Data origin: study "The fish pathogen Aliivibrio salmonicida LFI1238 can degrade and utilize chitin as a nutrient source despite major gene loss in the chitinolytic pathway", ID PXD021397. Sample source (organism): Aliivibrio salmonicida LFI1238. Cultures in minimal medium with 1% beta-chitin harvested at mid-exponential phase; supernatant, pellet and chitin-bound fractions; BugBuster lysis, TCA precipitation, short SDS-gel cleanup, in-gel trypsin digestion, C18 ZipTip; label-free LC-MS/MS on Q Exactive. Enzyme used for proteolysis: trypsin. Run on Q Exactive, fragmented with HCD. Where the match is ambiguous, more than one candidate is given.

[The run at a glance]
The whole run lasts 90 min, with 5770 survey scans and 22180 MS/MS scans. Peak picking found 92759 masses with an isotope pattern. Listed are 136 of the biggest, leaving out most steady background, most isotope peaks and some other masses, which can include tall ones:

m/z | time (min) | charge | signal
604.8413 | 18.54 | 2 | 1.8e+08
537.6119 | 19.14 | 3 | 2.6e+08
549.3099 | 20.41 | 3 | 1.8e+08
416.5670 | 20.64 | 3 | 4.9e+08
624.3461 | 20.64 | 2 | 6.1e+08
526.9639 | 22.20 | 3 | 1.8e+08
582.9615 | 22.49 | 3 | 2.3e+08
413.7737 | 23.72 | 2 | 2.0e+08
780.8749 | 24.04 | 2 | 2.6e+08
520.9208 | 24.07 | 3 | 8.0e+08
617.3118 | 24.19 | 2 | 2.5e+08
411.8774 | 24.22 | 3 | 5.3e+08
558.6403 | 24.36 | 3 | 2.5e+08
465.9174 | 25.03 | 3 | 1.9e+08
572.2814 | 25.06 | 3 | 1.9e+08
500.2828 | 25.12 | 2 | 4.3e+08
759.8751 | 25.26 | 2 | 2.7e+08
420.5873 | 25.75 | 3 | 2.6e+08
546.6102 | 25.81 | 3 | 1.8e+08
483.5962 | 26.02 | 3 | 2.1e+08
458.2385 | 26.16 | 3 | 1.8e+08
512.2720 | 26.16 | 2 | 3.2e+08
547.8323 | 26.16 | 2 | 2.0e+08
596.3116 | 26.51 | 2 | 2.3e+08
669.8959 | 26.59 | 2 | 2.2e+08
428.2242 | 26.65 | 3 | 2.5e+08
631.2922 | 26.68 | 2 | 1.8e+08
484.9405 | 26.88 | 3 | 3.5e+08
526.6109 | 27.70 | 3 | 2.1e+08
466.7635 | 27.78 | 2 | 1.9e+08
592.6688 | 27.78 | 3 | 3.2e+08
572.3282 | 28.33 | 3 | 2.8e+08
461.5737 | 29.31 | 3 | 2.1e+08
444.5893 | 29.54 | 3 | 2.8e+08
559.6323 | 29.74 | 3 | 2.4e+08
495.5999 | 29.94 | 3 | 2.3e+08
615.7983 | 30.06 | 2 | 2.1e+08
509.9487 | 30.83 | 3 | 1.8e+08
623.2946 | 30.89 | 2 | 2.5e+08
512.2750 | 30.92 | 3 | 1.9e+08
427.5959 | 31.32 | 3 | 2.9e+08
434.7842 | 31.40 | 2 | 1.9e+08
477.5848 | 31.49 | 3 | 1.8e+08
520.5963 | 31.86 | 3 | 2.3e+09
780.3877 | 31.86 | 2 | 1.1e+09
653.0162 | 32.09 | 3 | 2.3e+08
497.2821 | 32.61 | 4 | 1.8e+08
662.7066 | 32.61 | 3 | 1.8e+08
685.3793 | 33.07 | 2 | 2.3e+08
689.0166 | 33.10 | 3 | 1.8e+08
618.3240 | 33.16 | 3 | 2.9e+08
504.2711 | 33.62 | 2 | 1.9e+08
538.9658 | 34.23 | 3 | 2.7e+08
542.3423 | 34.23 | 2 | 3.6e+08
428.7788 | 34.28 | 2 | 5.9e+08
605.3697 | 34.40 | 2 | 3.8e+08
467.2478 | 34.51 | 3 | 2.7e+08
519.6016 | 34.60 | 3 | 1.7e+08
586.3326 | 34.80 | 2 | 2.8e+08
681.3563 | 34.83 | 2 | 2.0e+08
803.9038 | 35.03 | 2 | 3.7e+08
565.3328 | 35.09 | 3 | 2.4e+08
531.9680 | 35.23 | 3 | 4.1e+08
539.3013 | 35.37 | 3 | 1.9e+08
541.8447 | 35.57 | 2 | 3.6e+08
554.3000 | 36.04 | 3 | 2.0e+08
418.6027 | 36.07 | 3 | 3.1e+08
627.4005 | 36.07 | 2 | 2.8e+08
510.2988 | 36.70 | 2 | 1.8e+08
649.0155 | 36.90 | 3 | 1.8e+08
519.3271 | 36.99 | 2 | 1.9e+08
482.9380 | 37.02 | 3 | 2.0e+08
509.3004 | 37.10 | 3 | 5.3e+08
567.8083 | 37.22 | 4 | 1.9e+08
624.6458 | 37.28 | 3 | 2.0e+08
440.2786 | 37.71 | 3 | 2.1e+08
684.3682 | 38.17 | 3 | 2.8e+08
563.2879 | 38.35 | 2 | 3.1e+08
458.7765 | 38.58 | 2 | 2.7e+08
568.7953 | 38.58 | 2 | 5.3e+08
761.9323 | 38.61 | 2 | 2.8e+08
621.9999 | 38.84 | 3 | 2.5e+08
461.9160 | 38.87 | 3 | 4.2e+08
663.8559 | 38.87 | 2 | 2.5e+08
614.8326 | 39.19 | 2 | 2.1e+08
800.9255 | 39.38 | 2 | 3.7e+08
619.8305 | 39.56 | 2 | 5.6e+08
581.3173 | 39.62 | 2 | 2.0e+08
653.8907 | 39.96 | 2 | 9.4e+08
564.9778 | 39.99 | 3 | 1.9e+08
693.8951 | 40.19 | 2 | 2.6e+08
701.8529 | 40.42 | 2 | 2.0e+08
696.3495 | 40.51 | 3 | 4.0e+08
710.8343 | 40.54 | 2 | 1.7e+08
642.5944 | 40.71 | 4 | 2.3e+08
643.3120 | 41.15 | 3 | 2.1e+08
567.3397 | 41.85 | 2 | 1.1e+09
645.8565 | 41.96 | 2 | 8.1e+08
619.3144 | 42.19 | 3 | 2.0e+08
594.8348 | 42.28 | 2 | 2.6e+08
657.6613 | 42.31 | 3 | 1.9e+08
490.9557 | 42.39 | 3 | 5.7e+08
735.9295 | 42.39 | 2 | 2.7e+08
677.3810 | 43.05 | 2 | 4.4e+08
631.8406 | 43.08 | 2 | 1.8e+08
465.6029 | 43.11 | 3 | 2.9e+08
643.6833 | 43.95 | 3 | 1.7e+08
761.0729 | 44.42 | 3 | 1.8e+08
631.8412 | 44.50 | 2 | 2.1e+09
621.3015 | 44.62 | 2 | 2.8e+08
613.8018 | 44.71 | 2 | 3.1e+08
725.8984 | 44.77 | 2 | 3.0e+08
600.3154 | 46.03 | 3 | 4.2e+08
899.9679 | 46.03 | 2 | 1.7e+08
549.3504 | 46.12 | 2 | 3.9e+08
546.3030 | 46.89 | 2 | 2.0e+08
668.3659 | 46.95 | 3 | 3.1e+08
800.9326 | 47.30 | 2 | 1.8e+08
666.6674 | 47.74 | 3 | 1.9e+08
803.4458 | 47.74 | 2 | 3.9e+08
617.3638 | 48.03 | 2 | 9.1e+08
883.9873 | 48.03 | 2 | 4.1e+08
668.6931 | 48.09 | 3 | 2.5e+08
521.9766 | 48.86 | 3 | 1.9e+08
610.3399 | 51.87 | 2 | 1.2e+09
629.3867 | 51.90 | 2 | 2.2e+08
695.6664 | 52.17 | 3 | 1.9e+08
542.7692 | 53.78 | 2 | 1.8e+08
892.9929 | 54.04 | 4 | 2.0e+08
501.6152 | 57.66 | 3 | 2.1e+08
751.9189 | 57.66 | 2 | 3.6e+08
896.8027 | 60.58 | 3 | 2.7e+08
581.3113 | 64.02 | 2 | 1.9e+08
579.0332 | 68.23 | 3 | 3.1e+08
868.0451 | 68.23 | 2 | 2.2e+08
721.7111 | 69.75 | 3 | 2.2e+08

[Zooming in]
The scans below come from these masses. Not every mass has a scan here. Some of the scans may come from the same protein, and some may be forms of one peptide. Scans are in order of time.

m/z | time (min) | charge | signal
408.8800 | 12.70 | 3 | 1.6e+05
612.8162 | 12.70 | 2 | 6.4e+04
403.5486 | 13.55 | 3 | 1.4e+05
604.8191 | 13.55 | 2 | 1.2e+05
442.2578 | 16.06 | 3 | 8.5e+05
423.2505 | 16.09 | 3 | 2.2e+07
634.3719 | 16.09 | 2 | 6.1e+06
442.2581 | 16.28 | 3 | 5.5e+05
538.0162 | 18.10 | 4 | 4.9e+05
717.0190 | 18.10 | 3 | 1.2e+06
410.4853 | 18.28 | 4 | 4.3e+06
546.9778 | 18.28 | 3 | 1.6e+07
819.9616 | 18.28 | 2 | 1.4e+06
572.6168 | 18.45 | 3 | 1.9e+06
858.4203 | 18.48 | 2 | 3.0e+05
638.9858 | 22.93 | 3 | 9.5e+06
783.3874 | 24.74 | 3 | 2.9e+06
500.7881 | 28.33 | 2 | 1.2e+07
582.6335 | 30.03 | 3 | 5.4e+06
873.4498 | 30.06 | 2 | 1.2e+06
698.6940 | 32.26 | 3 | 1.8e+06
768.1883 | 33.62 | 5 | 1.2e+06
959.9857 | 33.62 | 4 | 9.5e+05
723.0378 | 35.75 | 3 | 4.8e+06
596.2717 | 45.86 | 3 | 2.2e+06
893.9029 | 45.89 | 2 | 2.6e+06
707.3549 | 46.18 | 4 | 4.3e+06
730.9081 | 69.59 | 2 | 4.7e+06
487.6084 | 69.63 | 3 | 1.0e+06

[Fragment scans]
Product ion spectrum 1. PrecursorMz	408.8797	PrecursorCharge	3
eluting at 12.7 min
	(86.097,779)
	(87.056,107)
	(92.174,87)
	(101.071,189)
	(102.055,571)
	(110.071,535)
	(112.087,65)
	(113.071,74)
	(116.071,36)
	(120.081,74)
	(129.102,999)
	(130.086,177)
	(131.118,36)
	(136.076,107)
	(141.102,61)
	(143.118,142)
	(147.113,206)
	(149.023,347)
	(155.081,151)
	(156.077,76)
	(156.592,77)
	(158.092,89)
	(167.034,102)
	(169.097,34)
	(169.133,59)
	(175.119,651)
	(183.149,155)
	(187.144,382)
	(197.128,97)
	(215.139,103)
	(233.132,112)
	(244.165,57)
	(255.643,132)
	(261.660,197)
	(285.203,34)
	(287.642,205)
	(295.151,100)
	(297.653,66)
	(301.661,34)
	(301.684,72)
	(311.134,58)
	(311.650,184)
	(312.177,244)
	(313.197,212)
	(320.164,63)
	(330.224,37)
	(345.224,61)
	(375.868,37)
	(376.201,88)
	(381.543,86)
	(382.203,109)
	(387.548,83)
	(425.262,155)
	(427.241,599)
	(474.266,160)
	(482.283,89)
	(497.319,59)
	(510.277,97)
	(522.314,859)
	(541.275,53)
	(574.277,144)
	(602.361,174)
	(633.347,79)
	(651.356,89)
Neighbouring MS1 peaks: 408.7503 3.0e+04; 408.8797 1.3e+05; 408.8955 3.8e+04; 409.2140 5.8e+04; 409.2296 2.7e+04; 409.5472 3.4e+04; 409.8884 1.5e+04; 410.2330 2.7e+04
Peak annotations: {"y1": 175.119, "y2": 312.177, "y2++": 156.592, "y3": 425.262, "y4": 522.314, "y4++": 261.660, "y5": 651.356, "b3": 313.197, "b4": 427.241, "b5": 574.277, "b5++": 287.642, "y1-NH3": 158.092, "y2-NH3": 295.151, "y5-H2O": 633.347, "b5-CH4SO": 510.277, "a3": 285.203, "prec-CH4SO+++": 387.548, "immonium L/I": 86.097, "immonium N": 87.056, "immonium E": 102.055, "immonium H": 110.071, "immonium R-NH3": 112.087}
Peptide matches:
- RGVNM(+15.99)EPIHR: very strong
From: Succinate dehydrogenase flavoprotein subunit (sdhA, B6EHV2)

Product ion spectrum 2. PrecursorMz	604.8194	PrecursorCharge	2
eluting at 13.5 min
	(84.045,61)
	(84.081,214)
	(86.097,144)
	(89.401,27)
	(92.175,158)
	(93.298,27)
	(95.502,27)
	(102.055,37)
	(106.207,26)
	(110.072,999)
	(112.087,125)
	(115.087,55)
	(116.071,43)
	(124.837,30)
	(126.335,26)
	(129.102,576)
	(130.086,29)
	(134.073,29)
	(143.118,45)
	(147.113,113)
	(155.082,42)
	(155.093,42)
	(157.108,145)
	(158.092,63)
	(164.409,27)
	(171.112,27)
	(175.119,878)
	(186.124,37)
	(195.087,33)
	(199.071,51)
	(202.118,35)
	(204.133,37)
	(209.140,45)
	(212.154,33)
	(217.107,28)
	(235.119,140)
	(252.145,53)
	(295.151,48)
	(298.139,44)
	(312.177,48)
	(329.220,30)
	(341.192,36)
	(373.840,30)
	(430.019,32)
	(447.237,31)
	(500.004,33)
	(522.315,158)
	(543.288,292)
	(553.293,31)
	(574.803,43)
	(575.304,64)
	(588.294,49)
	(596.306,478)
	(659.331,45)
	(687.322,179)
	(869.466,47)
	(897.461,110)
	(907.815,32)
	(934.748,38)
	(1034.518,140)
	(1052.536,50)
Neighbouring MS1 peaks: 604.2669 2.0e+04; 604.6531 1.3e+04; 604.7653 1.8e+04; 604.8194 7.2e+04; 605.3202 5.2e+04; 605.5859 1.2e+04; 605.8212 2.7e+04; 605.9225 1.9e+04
Compared with scan 1, this peptide measures about 15.99 Da lighter. The peaks in common include that scan's y1, y2 and y4.
Peak annotations: {"y1": 175.119, "y2": 312.177, "y4": 522.315, "y9": 1052.536, "b6": 687.322, "b8": 897.461, "b9": 1034.518, "y1-H2O": 157.108, "y1-NH3": 158.092, "y2-NH3": 295.151, "a6": 659.331, "a8": 869.466, "prec-NH3++": 596.306, "immonium E-H2O": 84.045, "immonium L/I": 86.097, "immonium E": 102.055, "immonium H": 110.072, "immonium R-NH3": 112.087}
Peptide matches:
- RGVNMEPIHR: strong
From: Succinate dehydrogenase flavoprotein subunit (sdhA, B6EHV2)

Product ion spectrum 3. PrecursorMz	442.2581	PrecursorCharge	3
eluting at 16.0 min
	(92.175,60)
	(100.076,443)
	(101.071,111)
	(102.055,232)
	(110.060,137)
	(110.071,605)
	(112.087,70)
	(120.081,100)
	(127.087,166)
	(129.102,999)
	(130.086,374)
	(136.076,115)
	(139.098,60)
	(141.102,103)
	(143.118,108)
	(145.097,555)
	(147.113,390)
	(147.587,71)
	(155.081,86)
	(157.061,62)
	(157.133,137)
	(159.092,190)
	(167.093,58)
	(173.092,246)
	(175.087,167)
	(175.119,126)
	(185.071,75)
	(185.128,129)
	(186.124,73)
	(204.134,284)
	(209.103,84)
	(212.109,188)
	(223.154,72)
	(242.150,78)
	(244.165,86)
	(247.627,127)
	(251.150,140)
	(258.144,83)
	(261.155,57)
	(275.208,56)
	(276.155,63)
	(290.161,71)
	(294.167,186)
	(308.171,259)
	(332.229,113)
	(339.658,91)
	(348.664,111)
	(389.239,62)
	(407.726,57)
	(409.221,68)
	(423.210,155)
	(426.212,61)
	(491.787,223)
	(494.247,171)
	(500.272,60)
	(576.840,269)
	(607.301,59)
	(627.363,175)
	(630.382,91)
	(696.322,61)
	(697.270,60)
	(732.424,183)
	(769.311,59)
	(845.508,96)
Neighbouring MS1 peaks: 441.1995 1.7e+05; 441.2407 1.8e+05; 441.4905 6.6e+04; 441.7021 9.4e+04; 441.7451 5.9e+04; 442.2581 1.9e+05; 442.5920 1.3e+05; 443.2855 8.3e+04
Peak annotations: {"y1": 147.113, "y2": 332.229, "y6": 732.424, "y7": 845.508, "y8++": 491.787, "y10++": 576.840, "y11++": 627.363, "b2": 173.092, "y1-H2O": 129.102, "y1-NH3": 130.086, "b2-H2O": 155.081, "a2": 145.097, "internal-GLH": 308.171, "internal-TGLH": 409.221, "immonium E": 102.055, "immonium H": 110.071}
Peptide matches:
- ATGLHLGETLK(+57.02)K: weak
- ATGLHLGE(+57.02)TLKK: very weak
From: Succinate dehydrogenase flavoprotein subunit (sdhA, B6EHV2), if the peptide is right

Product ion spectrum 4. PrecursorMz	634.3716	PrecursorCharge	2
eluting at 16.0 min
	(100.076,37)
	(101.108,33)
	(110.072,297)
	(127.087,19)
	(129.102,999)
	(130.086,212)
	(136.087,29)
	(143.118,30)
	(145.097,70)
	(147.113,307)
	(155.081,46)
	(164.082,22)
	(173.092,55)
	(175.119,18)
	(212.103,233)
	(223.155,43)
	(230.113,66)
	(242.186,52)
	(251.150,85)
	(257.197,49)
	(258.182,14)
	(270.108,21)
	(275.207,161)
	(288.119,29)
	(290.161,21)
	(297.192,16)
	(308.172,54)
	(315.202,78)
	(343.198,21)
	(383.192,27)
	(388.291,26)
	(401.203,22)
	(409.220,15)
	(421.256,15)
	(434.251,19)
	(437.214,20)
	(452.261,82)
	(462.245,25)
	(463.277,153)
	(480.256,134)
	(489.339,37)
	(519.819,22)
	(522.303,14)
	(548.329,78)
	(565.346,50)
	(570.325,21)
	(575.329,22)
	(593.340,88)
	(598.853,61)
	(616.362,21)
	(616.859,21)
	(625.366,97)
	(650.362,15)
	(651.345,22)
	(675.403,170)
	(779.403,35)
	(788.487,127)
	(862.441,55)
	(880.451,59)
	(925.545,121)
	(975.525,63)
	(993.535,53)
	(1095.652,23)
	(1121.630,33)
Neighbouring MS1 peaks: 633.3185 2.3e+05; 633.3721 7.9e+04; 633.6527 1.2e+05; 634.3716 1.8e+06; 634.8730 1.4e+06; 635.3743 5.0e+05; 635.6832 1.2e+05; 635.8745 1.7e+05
Peak annotations: {"y1": 147.113, "y2": 275.207, "y3": 388.291, "y4": 489.339, "y6": 675.403, "y7": 788.487, "y8": 925.545, "y8++": 463.277, "y9++": 519.819, "y10": 1095.652, "y10++": 548.329, "y11++": 598.853, "b2": 173.092, "b3": 230.113, "b4": 343.198, "b5": 480.256, "b6": 593.340, "b7": 650.362, "b8": 779.403, "b9": 880.451, "b10": 993.535, "b11": 1121.630, "y1-H2O": 129.102, "y1-NH3": 130.086, "y2-H2O": 257.197, "y2-NH3": 258.182, "b2-H2O": 155.081, "b3-H2O": 212.103, "b5-H2O": 462.245, "b6-H2O": 575.329, "b9-H2O": 862.441, "b10-H2O": 975.525, "a2": 145.097, "a4": 315.202, "a5": 452.261, "a6": 565.346, "prec-H2O++": 625.366, "internal-LH-CO": 223.155, "internal-LK": 242.186, "internal-LH": 251.150, "internal-GET-H2O": 270.108, "internal-GET": 288.119, "internal-GLH": 308.172, "internal-LGET": 401.203, "internal-TGLH": 409.220, "internal-GLHL": 421.256, "internal-HLGE": 437.214, "immonium K": 101.108, "immonium H": 110.072}
Peptide matches:
- ATGLHLGETLKK: very strong
From: Succinate dehydrogenase flavoprotein subunit (sdhA, B6EHV2)

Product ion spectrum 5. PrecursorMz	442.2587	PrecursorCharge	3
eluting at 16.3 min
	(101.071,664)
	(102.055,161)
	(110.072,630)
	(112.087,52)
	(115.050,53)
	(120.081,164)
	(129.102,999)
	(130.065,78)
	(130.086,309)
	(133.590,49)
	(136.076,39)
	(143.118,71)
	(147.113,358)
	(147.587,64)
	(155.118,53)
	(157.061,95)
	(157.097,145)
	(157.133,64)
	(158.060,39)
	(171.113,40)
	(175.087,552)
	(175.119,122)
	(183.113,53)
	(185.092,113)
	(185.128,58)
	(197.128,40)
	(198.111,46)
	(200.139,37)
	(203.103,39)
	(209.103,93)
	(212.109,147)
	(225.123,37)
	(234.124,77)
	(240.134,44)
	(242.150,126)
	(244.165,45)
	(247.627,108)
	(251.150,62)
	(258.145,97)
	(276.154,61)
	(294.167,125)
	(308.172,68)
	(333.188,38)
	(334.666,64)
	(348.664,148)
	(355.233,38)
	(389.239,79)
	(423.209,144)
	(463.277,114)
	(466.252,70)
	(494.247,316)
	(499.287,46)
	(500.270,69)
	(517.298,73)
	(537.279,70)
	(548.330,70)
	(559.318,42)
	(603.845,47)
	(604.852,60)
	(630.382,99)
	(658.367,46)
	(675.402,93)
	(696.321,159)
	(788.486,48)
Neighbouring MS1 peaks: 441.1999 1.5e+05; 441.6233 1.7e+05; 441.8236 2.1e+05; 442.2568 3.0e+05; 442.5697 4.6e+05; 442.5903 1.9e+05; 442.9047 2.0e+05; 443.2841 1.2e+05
Peak annotations: {"y1": 147.113, "y6": 675.402, "y7": 788.486, "y8++": 463.277, "y10++": 548.330, "b5": 537.279, "y1-H2O": 129.102, "y1-NH3": 130.086, "a1": 101.071, "internal-GLH": 308.172, "immonium E": 102.055, "immonium H": 110.072}
Peptide matches:
- (+57.02)-ATGLHLGETLKK: very weak
From: Succinate dehydrogenase flavoprotein subunit (sdhA, B6EHV2), if the peptide is right

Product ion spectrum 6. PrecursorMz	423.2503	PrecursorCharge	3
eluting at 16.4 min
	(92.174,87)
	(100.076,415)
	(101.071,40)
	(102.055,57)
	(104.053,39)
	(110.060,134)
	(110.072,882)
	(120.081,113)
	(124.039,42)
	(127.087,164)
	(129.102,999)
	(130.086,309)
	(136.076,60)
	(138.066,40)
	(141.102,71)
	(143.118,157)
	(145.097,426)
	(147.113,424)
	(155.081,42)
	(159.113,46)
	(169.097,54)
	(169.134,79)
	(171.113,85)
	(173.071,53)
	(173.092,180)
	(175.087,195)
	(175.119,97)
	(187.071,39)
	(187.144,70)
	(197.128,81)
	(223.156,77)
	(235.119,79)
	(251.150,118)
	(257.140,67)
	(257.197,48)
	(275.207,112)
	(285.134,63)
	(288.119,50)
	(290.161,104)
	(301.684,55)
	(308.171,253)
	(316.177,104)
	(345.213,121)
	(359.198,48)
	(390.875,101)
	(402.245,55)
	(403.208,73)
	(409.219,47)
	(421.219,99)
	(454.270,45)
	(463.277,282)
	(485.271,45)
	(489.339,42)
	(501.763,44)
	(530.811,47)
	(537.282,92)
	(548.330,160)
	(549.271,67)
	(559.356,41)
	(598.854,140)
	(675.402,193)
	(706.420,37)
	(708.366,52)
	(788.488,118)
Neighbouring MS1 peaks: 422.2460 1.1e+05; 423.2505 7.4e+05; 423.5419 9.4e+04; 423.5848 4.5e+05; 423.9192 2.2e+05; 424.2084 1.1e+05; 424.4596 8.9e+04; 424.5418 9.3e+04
Same neutral mass as scan 4, in a different charge state and at about the same time. Recurring here: scan 4's y1, y2, y4, y6, y7, y8++, y10++ and y11++.
Peak annotations: {"y1": 147.113, "y2": 275.207, "y4": 489.339, "y6": 675.402, "y7": 788.488, "y8++": 463.277, "y10++": 548.330, "y11++": 598.854, "b2": 173.092, "y1-H2O": 129.102, "y1-NH3": 130.086, "y2-H2O": 257.197, "y8-H2O++": 454.270, "b2-H2O": 155.081, "a2": 145.097, "internal-GET": 288.119, "internal-GLH": 308.171, "internal-TGLH": 409.219, "immonium E": 102.055, "immonium H": 110.072}
Peptide matches:
- ATGLHLGETLKK: very strong
From: Succinate dehydrogenase flavoprotein subunit (sdhA, B6EHV2)

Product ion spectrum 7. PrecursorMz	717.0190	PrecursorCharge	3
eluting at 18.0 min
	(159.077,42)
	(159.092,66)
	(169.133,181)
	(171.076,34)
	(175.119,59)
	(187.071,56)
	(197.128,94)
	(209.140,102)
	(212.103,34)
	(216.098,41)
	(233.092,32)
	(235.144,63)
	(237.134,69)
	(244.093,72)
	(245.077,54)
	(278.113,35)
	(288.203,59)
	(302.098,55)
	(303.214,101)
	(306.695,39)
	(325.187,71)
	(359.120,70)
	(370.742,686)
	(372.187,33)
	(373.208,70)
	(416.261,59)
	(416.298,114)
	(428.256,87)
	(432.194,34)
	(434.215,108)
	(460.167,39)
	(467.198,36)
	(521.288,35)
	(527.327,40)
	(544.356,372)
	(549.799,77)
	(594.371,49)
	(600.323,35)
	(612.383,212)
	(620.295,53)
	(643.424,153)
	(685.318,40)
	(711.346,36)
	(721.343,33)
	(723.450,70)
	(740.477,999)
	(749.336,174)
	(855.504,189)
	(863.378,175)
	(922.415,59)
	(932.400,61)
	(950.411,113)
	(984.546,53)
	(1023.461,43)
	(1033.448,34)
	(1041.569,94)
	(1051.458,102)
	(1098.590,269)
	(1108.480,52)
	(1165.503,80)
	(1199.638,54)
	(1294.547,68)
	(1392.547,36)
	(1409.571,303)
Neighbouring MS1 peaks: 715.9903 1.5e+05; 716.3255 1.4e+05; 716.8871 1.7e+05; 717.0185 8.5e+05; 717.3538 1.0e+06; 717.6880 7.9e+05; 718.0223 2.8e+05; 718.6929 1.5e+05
Peak annotations: {"y2": 303.214, "y3": 416.298, "y4": 544.356, "y5": 643.424, "y6": 740.477, "y6++": 370.742, "y7": 855.504, "y7++": 428.256, "y8": 984.546, "y9": 1041.569, "y9++": 521.288, "y10": 1098.590, "y10++": 549.799, "y11": 1199.638, "y11++": 600.323, "b2": 278.113, "b3": 434.215, "b4": 620.295, "b5": 749.336, "b6": 863.378, "b6++": 432.194, "b7": 950.411, "b8": 1051.458, "b9": 1108.480, "b10": 1165.503, "b11": 1294.547, "b12": 1409.571, "y4-NH3": 527.327, "y6-NH3": 723.450, "b7-H2O": 932.400, "b7-NH3++": 467.198, "b8-H2O": 1033.448, "b12-NH3": 1392.547, "a5": 721.343, "a7": 922.415, "a8": 1023.461, "prec-NH3+++": 711.346, "internal-TG": 159.077, "internal-PV-CO": 169.133, "internal-GE": 187.071, "internal-PV": 197.128, "internal-TGG": 216.098, "internal-EN": 244.093, "internal-ED": 245.077, "internal-GED": 302.098, "internal-PVQ": 325.187, "internal-GGED": 359.120, "internal-PVQIR": 594.371, "immonium W": 159.092}
Peptide matches:
- YNRWENSTGGEDPVQIRK: very strong
From: Succinate dehydrogenase flavoprotein subunit (sdhA, B6EHV2)

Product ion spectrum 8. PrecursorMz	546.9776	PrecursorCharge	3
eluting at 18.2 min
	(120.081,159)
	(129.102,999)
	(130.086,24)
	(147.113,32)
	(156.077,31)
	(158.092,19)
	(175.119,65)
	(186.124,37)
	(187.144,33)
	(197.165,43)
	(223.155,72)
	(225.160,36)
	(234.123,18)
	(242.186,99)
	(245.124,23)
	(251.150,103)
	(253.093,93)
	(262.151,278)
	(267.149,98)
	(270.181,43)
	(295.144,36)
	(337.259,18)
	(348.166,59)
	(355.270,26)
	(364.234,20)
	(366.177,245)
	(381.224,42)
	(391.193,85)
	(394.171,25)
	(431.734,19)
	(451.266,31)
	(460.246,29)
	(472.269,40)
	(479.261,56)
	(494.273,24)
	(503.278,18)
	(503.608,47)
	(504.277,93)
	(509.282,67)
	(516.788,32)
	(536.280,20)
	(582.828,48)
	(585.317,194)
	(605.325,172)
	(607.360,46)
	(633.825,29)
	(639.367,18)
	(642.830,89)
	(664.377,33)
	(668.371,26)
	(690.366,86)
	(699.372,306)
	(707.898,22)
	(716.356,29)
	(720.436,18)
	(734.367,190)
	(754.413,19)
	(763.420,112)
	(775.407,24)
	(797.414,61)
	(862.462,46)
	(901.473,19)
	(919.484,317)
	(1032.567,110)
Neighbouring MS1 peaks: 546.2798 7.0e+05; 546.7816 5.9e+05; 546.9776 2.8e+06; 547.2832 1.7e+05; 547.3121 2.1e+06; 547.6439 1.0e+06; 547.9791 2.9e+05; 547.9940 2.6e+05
Peak annotations: {"y1": 175.119, "y2": 262.151, "y3": 391.193, "y4": 504.277, "y5": 605.325, "y6": 734.367, "y7": 862.462, "y7++": 431.734, "y8": 919.484, "y8++": 460.246, "y9": 1032.567, "y9++": 516.788, "y10++": 585.317, "y11++": 642.830, "y12++": 699.372, "y13++": 763.420, "y13+++": 509.282, "b2": 242.186, "b3": 355.270, "b5": 607.360, "b6": 720.436, "y1-NH3": 158.092, "y2-NH3": 245.124, "y6-H2O": 716.356, "y8-H2O": 901.473, "y11-H2O++": 633.825, "y12-H2O++": 690.366, "y13-H2O++": 754.413, "b2-NH3": 225.160, "b3-H2O": 337.259, "internal-GK": 186.124, "internal-HL-CO": 223.155, "internal-HL": 251.150, "internal-DH": 253.093, "internal-LDH": 366.177, "internal-LDHL": 479.261, "internal-KLDH": 494.273}
Peptide matches:
- LKLDHLGKETLESR: very strong
From: Succinate dehydrogenase flavoprotein subunit (sdhA, B6EHV2)

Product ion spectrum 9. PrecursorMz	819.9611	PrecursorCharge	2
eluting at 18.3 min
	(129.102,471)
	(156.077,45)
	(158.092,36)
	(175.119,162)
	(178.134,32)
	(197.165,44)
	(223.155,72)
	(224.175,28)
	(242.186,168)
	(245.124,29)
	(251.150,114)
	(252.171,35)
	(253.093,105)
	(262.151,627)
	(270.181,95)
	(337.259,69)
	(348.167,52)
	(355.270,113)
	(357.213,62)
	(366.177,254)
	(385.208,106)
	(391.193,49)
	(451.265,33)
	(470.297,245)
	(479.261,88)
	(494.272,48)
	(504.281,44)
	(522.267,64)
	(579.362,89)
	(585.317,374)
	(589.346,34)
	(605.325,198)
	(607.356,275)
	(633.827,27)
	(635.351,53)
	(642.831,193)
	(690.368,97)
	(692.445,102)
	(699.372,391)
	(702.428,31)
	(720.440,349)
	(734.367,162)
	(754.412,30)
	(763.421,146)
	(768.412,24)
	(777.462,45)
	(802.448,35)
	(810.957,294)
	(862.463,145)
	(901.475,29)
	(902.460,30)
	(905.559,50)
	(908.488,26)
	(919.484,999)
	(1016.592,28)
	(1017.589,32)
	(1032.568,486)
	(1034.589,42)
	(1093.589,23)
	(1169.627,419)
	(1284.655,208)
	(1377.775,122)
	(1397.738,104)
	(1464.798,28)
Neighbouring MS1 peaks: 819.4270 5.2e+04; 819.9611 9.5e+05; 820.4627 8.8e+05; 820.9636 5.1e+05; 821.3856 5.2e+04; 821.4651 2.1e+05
The same neutral mass as scan 8, at another charge and at about the same time. Shared peaks include scan 8's y6, y7, y8, y9, y10++, y11++, y12++ and y13++.
Peak annotations: {"y1": 175.119, "y2": 262.151, "y3": 391.193, "y4": 504.281, "y5": 605.325, "y6": 734.367, "y7": 862.463, "y8": 919.484, "y9": 1032.568, "y10": 1169.627, "y10++": 585.317, "y11": 1284.655, "y11++": 642.831, "y12": 1397.738, "y12++": 699.372, "y13++": 763.421, "b2": 242.186, "b3": 355.270, "b4": 470.297, "b5": 607.356, "b6": 720.440, "b7": 777.462, "b8": 905.559, "b9": 1034.589, "b12": 1377.775, "b13": 1464.798, "y1-NH3": 158.092, "y2-NH3": 245.124, "y8-H2O": 901.475, "y8-NH3": 902.460, "y11-H2O++": 633.827, "y12-H2O++": 690.368, "y13-H2O++": 754.412, "b2-H2O": 224.175, "b3-H2O": 337.259, "b5-H2O": 589.346, "b6-H2O": 702.428, "b9-H2O": 1016.592, "a5": 579.362, "a6": 692.445, "prec-H2O++": 810.957, "internal-HL-CO": 223.155, "internal-HL": 251.150, "internal-DH": 253.093, "internal-KLD": 357.213, "internal-LDH": 366.177, "internal-LDHL": 479.261, "internal-KLDH": 494.272, "b9-H2O isotope": 1017.589}
Peptide matches:
- LKLDHLGKETLESR: very strong
From: Succinate dehydrogenase flavoprotein subunit (sdhA, B6EHV2)

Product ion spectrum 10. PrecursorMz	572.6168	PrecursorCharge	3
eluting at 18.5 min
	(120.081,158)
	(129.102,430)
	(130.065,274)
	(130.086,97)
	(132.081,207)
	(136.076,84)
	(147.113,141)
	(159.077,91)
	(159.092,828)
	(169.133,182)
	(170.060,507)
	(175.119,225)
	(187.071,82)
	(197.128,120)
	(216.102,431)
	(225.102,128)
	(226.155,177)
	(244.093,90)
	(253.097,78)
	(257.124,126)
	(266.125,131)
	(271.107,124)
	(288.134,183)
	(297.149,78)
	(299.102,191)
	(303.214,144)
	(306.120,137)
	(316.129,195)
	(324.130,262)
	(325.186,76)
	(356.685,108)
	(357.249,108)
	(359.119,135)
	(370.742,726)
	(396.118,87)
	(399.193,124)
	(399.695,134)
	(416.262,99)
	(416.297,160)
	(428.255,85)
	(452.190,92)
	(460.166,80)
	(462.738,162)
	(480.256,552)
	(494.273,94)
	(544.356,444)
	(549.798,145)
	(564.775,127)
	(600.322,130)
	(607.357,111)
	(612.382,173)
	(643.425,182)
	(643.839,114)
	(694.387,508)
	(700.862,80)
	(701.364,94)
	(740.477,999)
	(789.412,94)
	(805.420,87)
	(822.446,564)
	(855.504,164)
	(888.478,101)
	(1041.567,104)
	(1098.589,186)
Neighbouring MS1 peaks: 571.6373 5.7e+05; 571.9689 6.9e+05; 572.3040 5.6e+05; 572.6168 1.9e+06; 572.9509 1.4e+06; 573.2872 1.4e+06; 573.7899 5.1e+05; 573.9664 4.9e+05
Relative to scan 7, this peptide measures about 433.21 Da lighter. Recurring here: that scan's y6, y6++, y7, y7++, y9, y10, y10++ and y11++. Shifted by that mass: that scan's b5 to 316.129 (b2 here).
Peak annotations: {"y1": 147.113, "y2": 303.214, "y3": 416.297, "y4": 544.356, "y5": 643.425, "y6": 740.477, "y6++": 370.742, "y7": 855.504, "y7++": 428.255, "y9": 1041.567, "y10": 1098.589, "y10++": 549.798, "y11++": 600.322, "y12++": 643.839, "y13++": 700.862, "b2": 316.129, "y1-H2O": 129.102, "y1-NH3": 130.086, "a2": 288.134, "internal-GGE": 244.093, "internal-PVQ": 325.186, "internal-GGED": 359.119, "immonium W": 159.092, "y13++ isotope": 701.364}
Peptide matches:
- WENSTGGEDPVQIRK: very strong
From: Succinate dehydrogenase flavoprotein subunit (sdhA, B6EHV2)

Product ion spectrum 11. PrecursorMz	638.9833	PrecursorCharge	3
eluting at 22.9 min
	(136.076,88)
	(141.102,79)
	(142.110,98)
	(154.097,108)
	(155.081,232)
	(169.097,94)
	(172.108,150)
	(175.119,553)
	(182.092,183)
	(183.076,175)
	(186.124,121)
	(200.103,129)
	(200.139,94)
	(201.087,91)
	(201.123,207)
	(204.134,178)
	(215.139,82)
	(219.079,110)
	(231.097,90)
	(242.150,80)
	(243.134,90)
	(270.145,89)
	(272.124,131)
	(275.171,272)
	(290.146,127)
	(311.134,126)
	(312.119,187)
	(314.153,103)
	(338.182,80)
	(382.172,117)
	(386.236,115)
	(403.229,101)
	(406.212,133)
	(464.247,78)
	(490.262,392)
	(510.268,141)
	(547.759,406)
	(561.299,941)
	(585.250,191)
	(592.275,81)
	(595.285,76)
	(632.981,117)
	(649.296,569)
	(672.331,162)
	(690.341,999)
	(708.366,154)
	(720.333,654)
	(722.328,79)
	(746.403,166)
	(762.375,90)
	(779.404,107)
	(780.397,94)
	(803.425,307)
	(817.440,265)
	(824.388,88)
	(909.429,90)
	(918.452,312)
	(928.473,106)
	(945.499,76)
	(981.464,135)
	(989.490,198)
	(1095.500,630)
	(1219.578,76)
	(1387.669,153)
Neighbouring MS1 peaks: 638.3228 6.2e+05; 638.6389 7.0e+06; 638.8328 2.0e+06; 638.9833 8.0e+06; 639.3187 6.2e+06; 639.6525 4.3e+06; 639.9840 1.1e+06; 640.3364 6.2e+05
Peak annotations: {"y1": 175.119, "y2": 290.146, "y3": 403.229, "y4": 490.262, "y5": 561.299, "y6": 690.341, "y7": 803.425, "y8": 918.452, "y9": 989.490, "y11": 1219.578, "y13": 1387.669, "b2": 200.103, "y6-H2O": 672.331, "b2-H2O": 182.092, "b2-NH3": 183.076, "b3-H2O": 311.134, "b3-NH3": 312.119, "b4-H2O": 382.172, "b5-H2O": 510.268, "b8-H2O": 779.404, "b9-NH3": 909.429, "b11-NH3": 1095.500, "b11-H2O++": 547.759, "a2": 172.108, "prec-H2O+++": 632.981, "internal-PA-CO": 141.102, "internal-PA": 169.097, "internal-AK": 200.139, "internal-AE": 201.087, "internal-SL": 201.123, "internal-IE-CO": 215.139, "internal-TE": 231.097, "internal-IE": 243.134, "internal-PAT": 270.145, "internal-PATEAD": 585.250}
Peptide matches:
- QAEAKPATEADIEASLDR: very strong
From: Succinate dehydrogenase flavoprotein subunit (sdhA, B6EHV2)
Probably mixed in: GDVVSHIASDNVAGGEMAGK [z=3] - y2 204.134, b3 272.124, y3 275.171, y4 406.212, y6 592.275, b6 595.285, y7 649.296, b7 708.366, y8 720.333, b10 981.464

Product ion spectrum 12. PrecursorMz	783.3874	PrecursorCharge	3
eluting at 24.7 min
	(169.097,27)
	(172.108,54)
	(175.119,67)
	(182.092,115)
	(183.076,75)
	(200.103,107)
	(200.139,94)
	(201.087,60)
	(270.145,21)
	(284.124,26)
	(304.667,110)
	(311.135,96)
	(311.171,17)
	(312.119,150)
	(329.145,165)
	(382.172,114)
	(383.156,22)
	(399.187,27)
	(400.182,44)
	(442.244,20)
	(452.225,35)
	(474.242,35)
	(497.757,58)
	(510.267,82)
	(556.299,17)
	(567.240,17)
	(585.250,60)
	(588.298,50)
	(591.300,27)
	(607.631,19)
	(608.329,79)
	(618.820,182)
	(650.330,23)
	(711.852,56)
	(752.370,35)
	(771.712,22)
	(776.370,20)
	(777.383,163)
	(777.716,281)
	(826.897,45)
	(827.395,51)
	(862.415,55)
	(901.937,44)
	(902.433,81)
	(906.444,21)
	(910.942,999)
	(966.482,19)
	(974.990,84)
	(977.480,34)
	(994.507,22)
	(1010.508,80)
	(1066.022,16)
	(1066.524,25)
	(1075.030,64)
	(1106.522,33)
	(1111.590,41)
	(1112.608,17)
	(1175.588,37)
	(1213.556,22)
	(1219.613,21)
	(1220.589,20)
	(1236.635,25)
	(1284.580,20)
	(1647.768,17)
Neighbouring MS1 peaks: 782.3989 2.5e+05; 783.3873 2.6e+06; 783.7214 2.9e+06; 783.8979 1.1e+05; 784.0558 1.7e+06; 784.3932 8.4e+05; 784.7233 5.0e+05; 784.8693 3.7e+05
Against scan 11, this peptide measures about 433.21 Da heavier. The peaks in common include scan 11's b2 and y1. Shifted by that mass: scan 11's y5 to 994.507 (y8 here), y7 to 1236.635 (y10 here).
Peak annotations: {"y1": 175.119, "y3": 452.225, "y4": 608.329, "y4++": 304.667, "y8": 994.507, "y8++": 497.757, "y10": 1236.635, "y10++": 618.820, "y12++": 711.852, "y13++": 776.370, "y14++": 826.897, "y15++": 862.415, "y16++": 910.942, "y17++": 974.990, "y18++": 1010.508, "y19++": 1075.030, "b2": 200.103, "b3": 329.145, "b4": 400.182, "y4-NH3": 591.300, "y7-NH3": 906.444, "y8-NH3": 977.480, "y9-NH3": 1106.522, "y10-NH3": 1219.613, "y16-H2O++": 901.937, "y16-NH3++": 902.433, "y17-NH3++": 966.482, "y19-H2O++": 1066.022, "y19-NH3++": 1066.524, "b2-H2O": 182.092, "b2-NH3": 183.076, "b3-H2O": 311.135, "b3-NH3": 312.119, "b4-H2O": 382.172, "b4-NH3": 383.156, "b5-H2O": 510.267, "a2": 172.108, "prec-H2O+++": 777.383, "prec-NH3+++": 777.716, "internal-PA": 169.097, "internal-AK": 200.139, "internal-AE": 201.087, "internal-PAT": 270.145, "internal-PATE": 399.187, "internal-PATEAD": 585.250, "y14++ isotope": 827.395}
Peptide matches:
- QAEAKPATEADIEASLDRYNR: very strong
From: Succinate dehydrogenase flavoprotein subunit (sdhA, B6EHV2)

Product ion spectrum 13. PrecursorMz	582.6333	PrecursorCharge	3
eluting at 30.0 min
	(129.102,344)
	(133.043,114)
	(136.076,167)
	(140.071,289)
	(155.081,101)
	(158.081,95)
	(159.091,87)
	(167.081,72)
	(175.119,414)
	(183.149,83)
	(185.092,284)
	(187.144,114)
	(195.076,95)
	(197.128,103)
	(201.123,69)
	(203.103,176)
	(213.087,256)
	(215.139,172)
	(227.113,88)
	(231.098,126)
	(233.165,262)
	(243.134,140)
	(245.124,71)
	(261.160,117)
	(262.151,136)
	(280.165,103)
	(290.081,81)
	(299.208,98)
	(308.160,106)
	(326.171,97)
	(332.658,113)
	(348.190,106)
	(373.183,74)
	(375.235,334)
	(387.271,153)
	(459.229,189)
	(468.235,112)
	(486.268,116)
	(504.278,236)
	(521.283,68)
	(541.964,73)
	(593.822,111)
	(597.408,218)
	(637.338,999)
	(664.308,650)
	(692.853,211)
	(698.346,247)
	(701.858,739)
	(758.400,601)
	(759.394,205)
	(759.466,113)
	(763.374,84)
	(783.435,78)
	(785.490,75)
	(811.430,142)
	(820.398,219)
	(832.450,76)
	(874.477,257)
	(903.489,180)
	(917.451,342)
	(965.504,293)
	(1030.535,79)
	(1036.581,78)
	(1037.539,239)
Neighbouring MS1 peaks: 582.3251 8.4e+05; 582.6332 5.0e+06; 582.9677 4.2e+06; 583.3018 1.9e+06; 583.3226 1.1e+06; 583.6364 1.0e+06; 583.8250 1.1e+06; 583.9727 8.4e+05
Peak annotations: {"y1": 175.119, "y2": 262.151, "y3": 375.235, "y4": 504.278, "y5": 664.308, "y5++": 332.658, "y6": 763.374, "y7": 820.398, "y8": 917.451, "y8++": 459.229, "y9": 1030.535, "y10++": 593.822, "y11++": 637.338, "y12++": 701.858, "y13++": 758.400, "b2": 231.098, "y2-NH3": 245.124, "y4-H2O": 486.268, "y6-H2O++": 373.183, "y12-H2O++": 692.853, "b2-H2O": 213.087, "b3-H2O": 326.171, "b6-H2O": 698.346, "b7-H2O": 811.430, "b9-H2O": 965.504, "a2": 203.103, "internal-PG": 155.081, "internal-TL-CO": 187.144, "internal-TL-H2O": 197.128, "internal-LS": 201.123, "internal-TL": 215.139, "internal-LE": 243.134, "internal-C(+57.02)E": 290.081, "immonium C(cam)": 133.043}
Peptide matches:
- ETLESRLPGVC(+57.02)ELSR: very strong
From: Succinate dehydrogenase flavoprotein subunit (sdhA, B6EHV2)

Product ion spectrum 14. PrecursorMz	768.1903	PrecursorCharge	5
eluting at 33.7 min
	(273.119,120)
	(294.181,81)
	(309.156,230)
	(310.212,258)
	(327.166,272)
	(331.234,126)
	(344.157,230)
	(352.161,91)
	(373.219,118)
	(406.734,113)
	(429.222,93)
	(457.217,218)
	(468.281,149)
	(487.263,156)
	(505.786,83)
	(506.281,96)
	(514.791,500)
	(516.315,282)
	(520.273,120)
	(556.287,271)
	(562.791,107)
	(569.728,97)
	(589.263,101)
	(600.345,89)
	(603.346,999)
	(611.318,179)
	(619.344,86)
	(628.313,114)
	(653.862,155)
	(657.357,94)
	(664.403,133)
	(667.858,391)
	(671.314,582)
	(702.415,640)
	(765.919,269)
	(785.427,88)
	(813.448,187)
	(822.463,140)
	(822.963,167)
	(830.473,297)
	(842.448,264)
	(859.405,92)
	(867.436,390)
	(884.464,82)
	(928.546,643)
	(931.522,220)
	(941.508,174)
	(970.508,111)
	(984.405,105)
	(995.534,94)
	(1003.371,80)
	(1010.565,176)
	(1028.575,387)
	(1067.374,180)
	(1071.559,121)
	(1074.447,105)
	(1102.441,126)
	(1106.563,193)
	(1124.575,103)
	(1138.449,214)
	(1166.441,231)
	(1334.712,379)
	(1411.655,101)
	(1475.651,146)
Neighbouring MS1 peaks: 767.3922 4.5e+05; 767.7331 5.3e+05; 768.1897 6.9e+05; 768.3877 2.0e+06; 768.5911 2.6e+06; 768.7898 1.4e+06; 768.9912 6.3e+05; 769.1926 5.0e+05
Peak annotations: {"y3": 331.234, "y5": 516.315, "y6": 603.346, "y7": 702.415, "y8": 830.473, "y9": 931.522, "y10": 1028.575, "y10++": 514.791, "b4": 457.217, "b5": 556.287, "b6": 671.314, "b8": 867.436, "b9": 995.534, "b10": 1124.575, "b10++": 562.791, "b11++": 611.318, "b12": 1334.712, "b12++": 667.858, "b14++": 765.919, "b15++": 822.463, "y8-NH3": 813.448, "y8-H2O++": 406.734, "y10-H2O": 1010.565, "y10-H2O++": 505.786, "y10-NH3++": 506.281, "b10-H2O": 1106.563, "a4": 429.222, "internal-SGQ": 273.119, "internal-PTQ-H2O": 309.156, "internal-IPV": 310.212, "internal-PTQ": 327.166, "internal-SGQA": 344.157, "internal-HVD": 352.161, "internal-KEPI": 468.281, "internal-PVKEPI": 664.403, "b15++ isotope": 822.963}
Peptide matches:
- TFAHVDPVKEPIPVIPTC(+57.02)HYM(+15.99)M(+15.99)GGVPTQVSGQAIK: very strong
From: Succinate dehydrogenase flavoprotein subunit (sdhA, B6EHV2)

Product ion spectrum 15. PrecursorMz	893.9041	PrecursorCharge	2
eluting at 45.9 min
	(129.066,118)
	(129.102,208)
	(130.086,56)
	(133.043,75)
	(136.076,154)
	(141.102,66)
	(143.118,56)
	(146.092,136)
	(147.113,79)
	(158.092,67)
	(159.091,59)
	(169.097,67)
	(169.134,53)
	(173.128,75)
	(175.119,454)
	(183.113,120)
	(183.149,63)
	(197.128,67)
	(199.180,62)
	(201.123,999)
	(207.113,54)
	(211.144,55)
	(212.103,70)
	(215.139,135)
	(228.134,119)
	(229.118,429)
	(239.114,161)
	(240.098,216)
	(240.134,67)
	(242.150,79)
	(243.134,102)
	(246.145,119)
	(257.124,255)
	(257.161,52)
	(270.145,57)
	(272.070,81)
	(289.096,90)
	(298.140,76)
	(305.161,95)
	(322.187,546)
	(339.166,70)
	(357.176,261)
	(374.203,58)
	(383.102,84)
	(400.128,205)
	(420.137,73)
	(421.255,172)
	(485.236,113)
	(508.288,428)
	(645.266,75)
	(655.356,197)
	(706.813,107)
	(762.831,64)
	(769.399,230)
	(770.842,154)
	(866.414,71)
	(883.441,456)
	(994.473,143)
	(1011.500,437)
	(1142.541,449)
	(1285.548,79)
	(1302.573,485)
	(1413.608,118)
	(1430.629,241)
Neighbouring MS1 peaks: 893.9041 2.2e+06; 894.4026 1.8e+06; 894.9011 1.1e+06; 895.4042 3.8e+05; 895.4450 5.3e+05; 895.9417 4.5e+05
Peak annotations: {"y1": 175.119, "y2": 322.187, "y3": 421.255, "y4": 508.288, "y5": 655.356, "y6": 769.399, "y7": 883.441, "y8": 1011.500, "y9": 1142.541, "y10": 1302.573, "y11": 1430.629, "b2": 229.118, "b3": 357.176, "b4": 485.236, "b5": 645.266, "y1-NH3": 158.092, "y2-NH3": 305.161, "y7-NH3": 866.414, "y8-NH3": 994.473, "y10-NH3": 1285.548, "y11-NH3": 1413.608, "y11-H2O++": 706.813, "y12-H2O++": 770.842, "b3-H2O": 339.166, "a2": 201.123, "internal-LQ": 242.150, "internal-QQ": 257.124, "internal-QC(+57.02)": 289.096, "internal-QC(+57.02)M": 420.137, "immonium C(cam)": 133.043}
Peptide matches:
- DLQQC(+57.02)MQNNFSVFR: very strong
From: Succinate dehydrogenase flavoprotein subunit (sdhA, B6EHV2)

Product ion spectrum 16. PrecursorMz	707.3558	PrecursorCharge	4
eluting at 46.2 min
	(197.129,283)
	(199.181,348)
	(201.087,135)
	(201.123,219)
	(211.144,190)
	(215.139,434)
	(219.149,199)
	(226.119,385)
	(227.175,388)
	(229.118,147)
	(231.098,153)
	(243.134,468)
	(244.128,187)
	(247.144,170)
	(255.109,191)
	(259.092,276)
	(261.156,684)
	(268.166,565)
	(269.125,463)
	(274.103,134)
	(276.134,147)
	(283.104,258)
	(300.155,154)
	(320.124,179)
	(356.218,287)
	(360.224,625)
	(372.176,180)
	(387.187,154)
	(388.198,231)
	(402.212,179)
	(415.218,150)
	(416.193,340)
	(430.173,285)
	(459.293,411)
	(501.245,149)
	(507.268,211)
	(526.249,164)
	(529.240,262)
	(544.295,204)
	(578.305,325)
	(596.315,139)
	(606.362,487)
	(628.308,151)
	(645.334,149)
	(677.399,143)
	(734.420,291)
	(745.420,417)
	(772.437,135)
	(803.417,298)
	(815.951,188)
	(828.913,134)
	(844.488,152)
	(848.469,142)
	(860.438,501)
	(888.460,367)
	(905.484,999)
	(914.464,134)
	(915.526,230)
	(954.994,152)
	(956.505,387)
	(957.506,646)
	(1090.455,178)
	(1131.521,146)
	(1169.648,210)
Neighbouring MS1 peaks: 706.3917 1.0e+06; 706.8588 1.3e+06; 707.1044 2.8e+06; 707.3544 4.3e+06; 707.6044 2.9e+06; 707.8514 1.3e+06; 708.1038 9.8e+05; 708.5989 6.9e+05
Peak annotations: {"y2": 261.156, "y3": 360.224, "y4": 459.293, "y5": 606.362, "y6": 677.399, "y7": 734.420, "y8": 848.469, "y9": 905.484, "b4": 415.218, "y2-NH3": 244.128, "y9-NH3": 888.460, "b3-H2O": 268.166, "b5-H2O": 526.249, "internal-PGN": 269.125, "internal-GAF": 276.134, "internal-FGD": 320.124, "internal-IEE": 372.176, "internal-QWT": 416.193, "internal-DQW": 430.173}
Peptide matches:
- ATIEEFGDQWTKPGNFVGNGAFVVNK via the M+1 peak: strong
From: Oligopeptide transport system permease protein B (oppA, B6EH49)

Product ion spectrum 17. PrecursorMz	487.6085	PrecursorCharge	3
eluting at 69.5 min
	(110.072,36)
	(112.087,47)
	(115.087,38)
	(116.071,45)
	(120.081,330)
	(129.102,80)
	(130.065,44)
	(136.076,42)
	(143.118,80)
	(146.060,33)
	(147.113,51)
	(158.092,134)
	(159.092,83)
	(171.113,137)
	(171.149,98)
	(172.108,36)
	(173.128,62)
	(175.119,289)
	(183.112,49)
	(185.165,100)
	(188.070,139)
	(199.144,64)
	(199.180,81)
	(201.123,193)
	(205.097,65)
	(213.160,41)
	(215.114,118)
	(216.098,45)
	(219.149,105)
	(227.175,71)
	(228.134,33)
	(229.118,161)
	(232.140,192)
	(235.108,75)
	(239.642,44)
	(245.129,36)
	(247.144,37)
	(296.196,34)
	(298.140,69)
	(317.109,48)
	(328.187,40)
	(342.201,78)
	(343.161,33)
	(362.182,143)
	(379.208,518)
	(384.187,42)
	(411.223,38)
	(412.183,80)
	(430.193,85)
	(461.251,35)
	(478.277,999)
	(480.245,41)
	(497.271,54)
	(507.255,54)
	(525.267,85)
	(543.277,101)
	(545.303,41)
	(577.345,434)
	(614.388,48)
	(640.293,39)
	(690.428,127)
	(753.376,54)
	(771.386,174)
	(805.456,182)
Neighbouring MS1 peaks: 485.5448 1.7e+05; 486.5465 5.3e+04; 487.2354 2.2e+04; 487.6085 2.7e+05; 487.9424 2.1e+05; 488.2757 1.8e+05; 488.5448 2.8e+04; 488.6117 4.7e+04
Peak annotations: {"y1": 175.119, "y2": 232.140, "y3": 379.208, "y4": 478.277, "y4++": 239.642, "y5": 577.345, "y6": 690.428, "y7": 805.456, "b2": 171.113, "b3": 228.134, "b4": 343.161, "b5": 430.193, "b6": 543.277, "b8": 771.386, "y1-NH3": 158.092, "y2-NH3": 215.114, "y3-NH3": 362.182, "y4-NH3": 461.251, "b5-H2O": 412.183, "b6-H2O": 525.267, "b8-H2O": 753.376, "a2": 143.118, "internal-VV-CO": 171.149, "internal-SL-CO": 173.128, "internal-SL-H2O": 183.112, "internal-LV-CO": 185.165, "internal-VV": 199.144, "internal-LL-CO": 199.180, "internal-SL": 201.123, "internal-FG": 205.097, "internal-LV": 213.160, "internal-VF-CO": 219.149, "internal-LL": 227.175, "internal-LD": 229.118, "internal-VF": 247.144, "internal-GGN(+0.98)S": 317.109, "internal-DLV": 328.187, "internal-LLD": 342.201, "immonium R-NH3": 112.087, "immonium F": 120.081}
Peptide matches:
- LGGN(+0.98)SLLDLVVFGR: strong
From: Succinate dehydrogenase flavoprotein subunit (sdhA, B6EHV2)

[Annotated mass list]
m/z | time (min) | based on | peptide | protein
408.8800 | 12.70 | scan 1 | RGVNM(+15.99)EPIHR | sdhA
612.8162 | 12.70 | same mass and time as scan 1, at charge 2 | RGVNM(+15.99)EPIHR | sdhA
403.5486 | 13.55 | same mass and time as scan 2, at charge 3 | RGVNMEPIHR | sdhA
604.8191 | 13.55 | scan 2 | RGVNMEPIHR | sdhA
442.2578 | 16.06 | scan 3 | ATGLHLGETLK(+57.02)K (uncertain) | sdhA, if the peptide is right
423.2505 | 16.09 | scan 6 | ATGLHLGETLKK | sdhA
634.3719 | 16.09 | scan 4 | ATGLHLGETLKK | sdhA
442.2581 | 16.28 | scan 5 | (+57.02)-ATGLHLGETLKK (only a guess) | sdhA, if the peptide is right
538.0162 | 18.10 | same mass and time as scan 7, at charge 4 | YNRWENSTGGEDPVQIRK | sdhA
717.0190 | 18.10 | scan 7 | YNRWENSTGGEDPVQIRK | sdhA
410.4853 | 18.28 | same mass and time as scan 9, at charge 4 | LKLDHLGKETLESR | sdhA
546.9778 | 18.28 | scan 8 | LKLDHLGKETLESR | sdhA
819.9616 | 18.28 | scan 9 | LKLDHLGKETLESR | sdhA
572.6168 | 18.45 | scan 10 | WENSTGGEDPVQIRK | sdhA
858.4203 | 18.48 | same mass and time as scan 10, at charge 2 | WENSTGGEDPVQIRK | sdhA
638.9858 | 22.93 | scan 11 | QAEAKPATEADIEASLDR | sdhA
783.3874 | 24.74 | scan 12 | QAEAKPATEADIEASLDRYNR | sdhA
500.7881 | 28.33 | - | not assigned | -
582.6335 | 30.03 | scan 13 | ETLESRLPGVC(+57.02)ELSR | sdhA
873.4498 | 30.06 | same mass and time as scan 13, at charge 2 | ETLESRLPGVC(+57.02)ELSR | sdhA
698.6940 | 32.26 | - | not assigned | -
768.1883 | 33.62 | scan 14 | TFAHVDPVKEPIPVIPTC(+57.02)HYM(+15.99)M(+15.99)GGVPTQVSGQAIK | sdhA
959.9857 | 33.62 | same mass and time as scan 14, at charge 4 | TFAHVDPVKEPIPVIPTC(+57.02)HYM(+15.99)M(+15.99)GGVPTQVSGQAIK | sdhA
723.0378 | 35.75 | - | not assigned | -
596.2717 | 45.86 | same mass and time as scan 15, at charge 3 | DLQQC(+57.02)MQNNFSVFR | sdhA
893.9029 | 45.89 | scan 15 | DLQQC(+57.02)MQNNFSVFR | sdhA
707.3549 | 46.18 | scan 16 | ATIEEFGDQWTKPGNFVGNGAFVVNK via the M+1 peak | oppA
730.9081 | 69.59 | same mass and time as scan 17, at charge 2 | LGGN(+0.98)SLLDLVVFGR | sdhA
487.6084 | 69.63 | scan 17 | LGGN(+0.98)SLLDLVVFGR | sdhA

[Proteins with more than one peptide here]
- Scans 1, 2, 4, 6, 7, 8, 9, 10, 11, 12, 13, 14, 15 and 17: 11 peptides of Succinate dehydrogenase flavoprotein subunit (sdhA, B6EHV2). These scans cover residues 314-371, 401-476 and 570-579 of its 589 residues. Scans 3 and 5 may belong here too.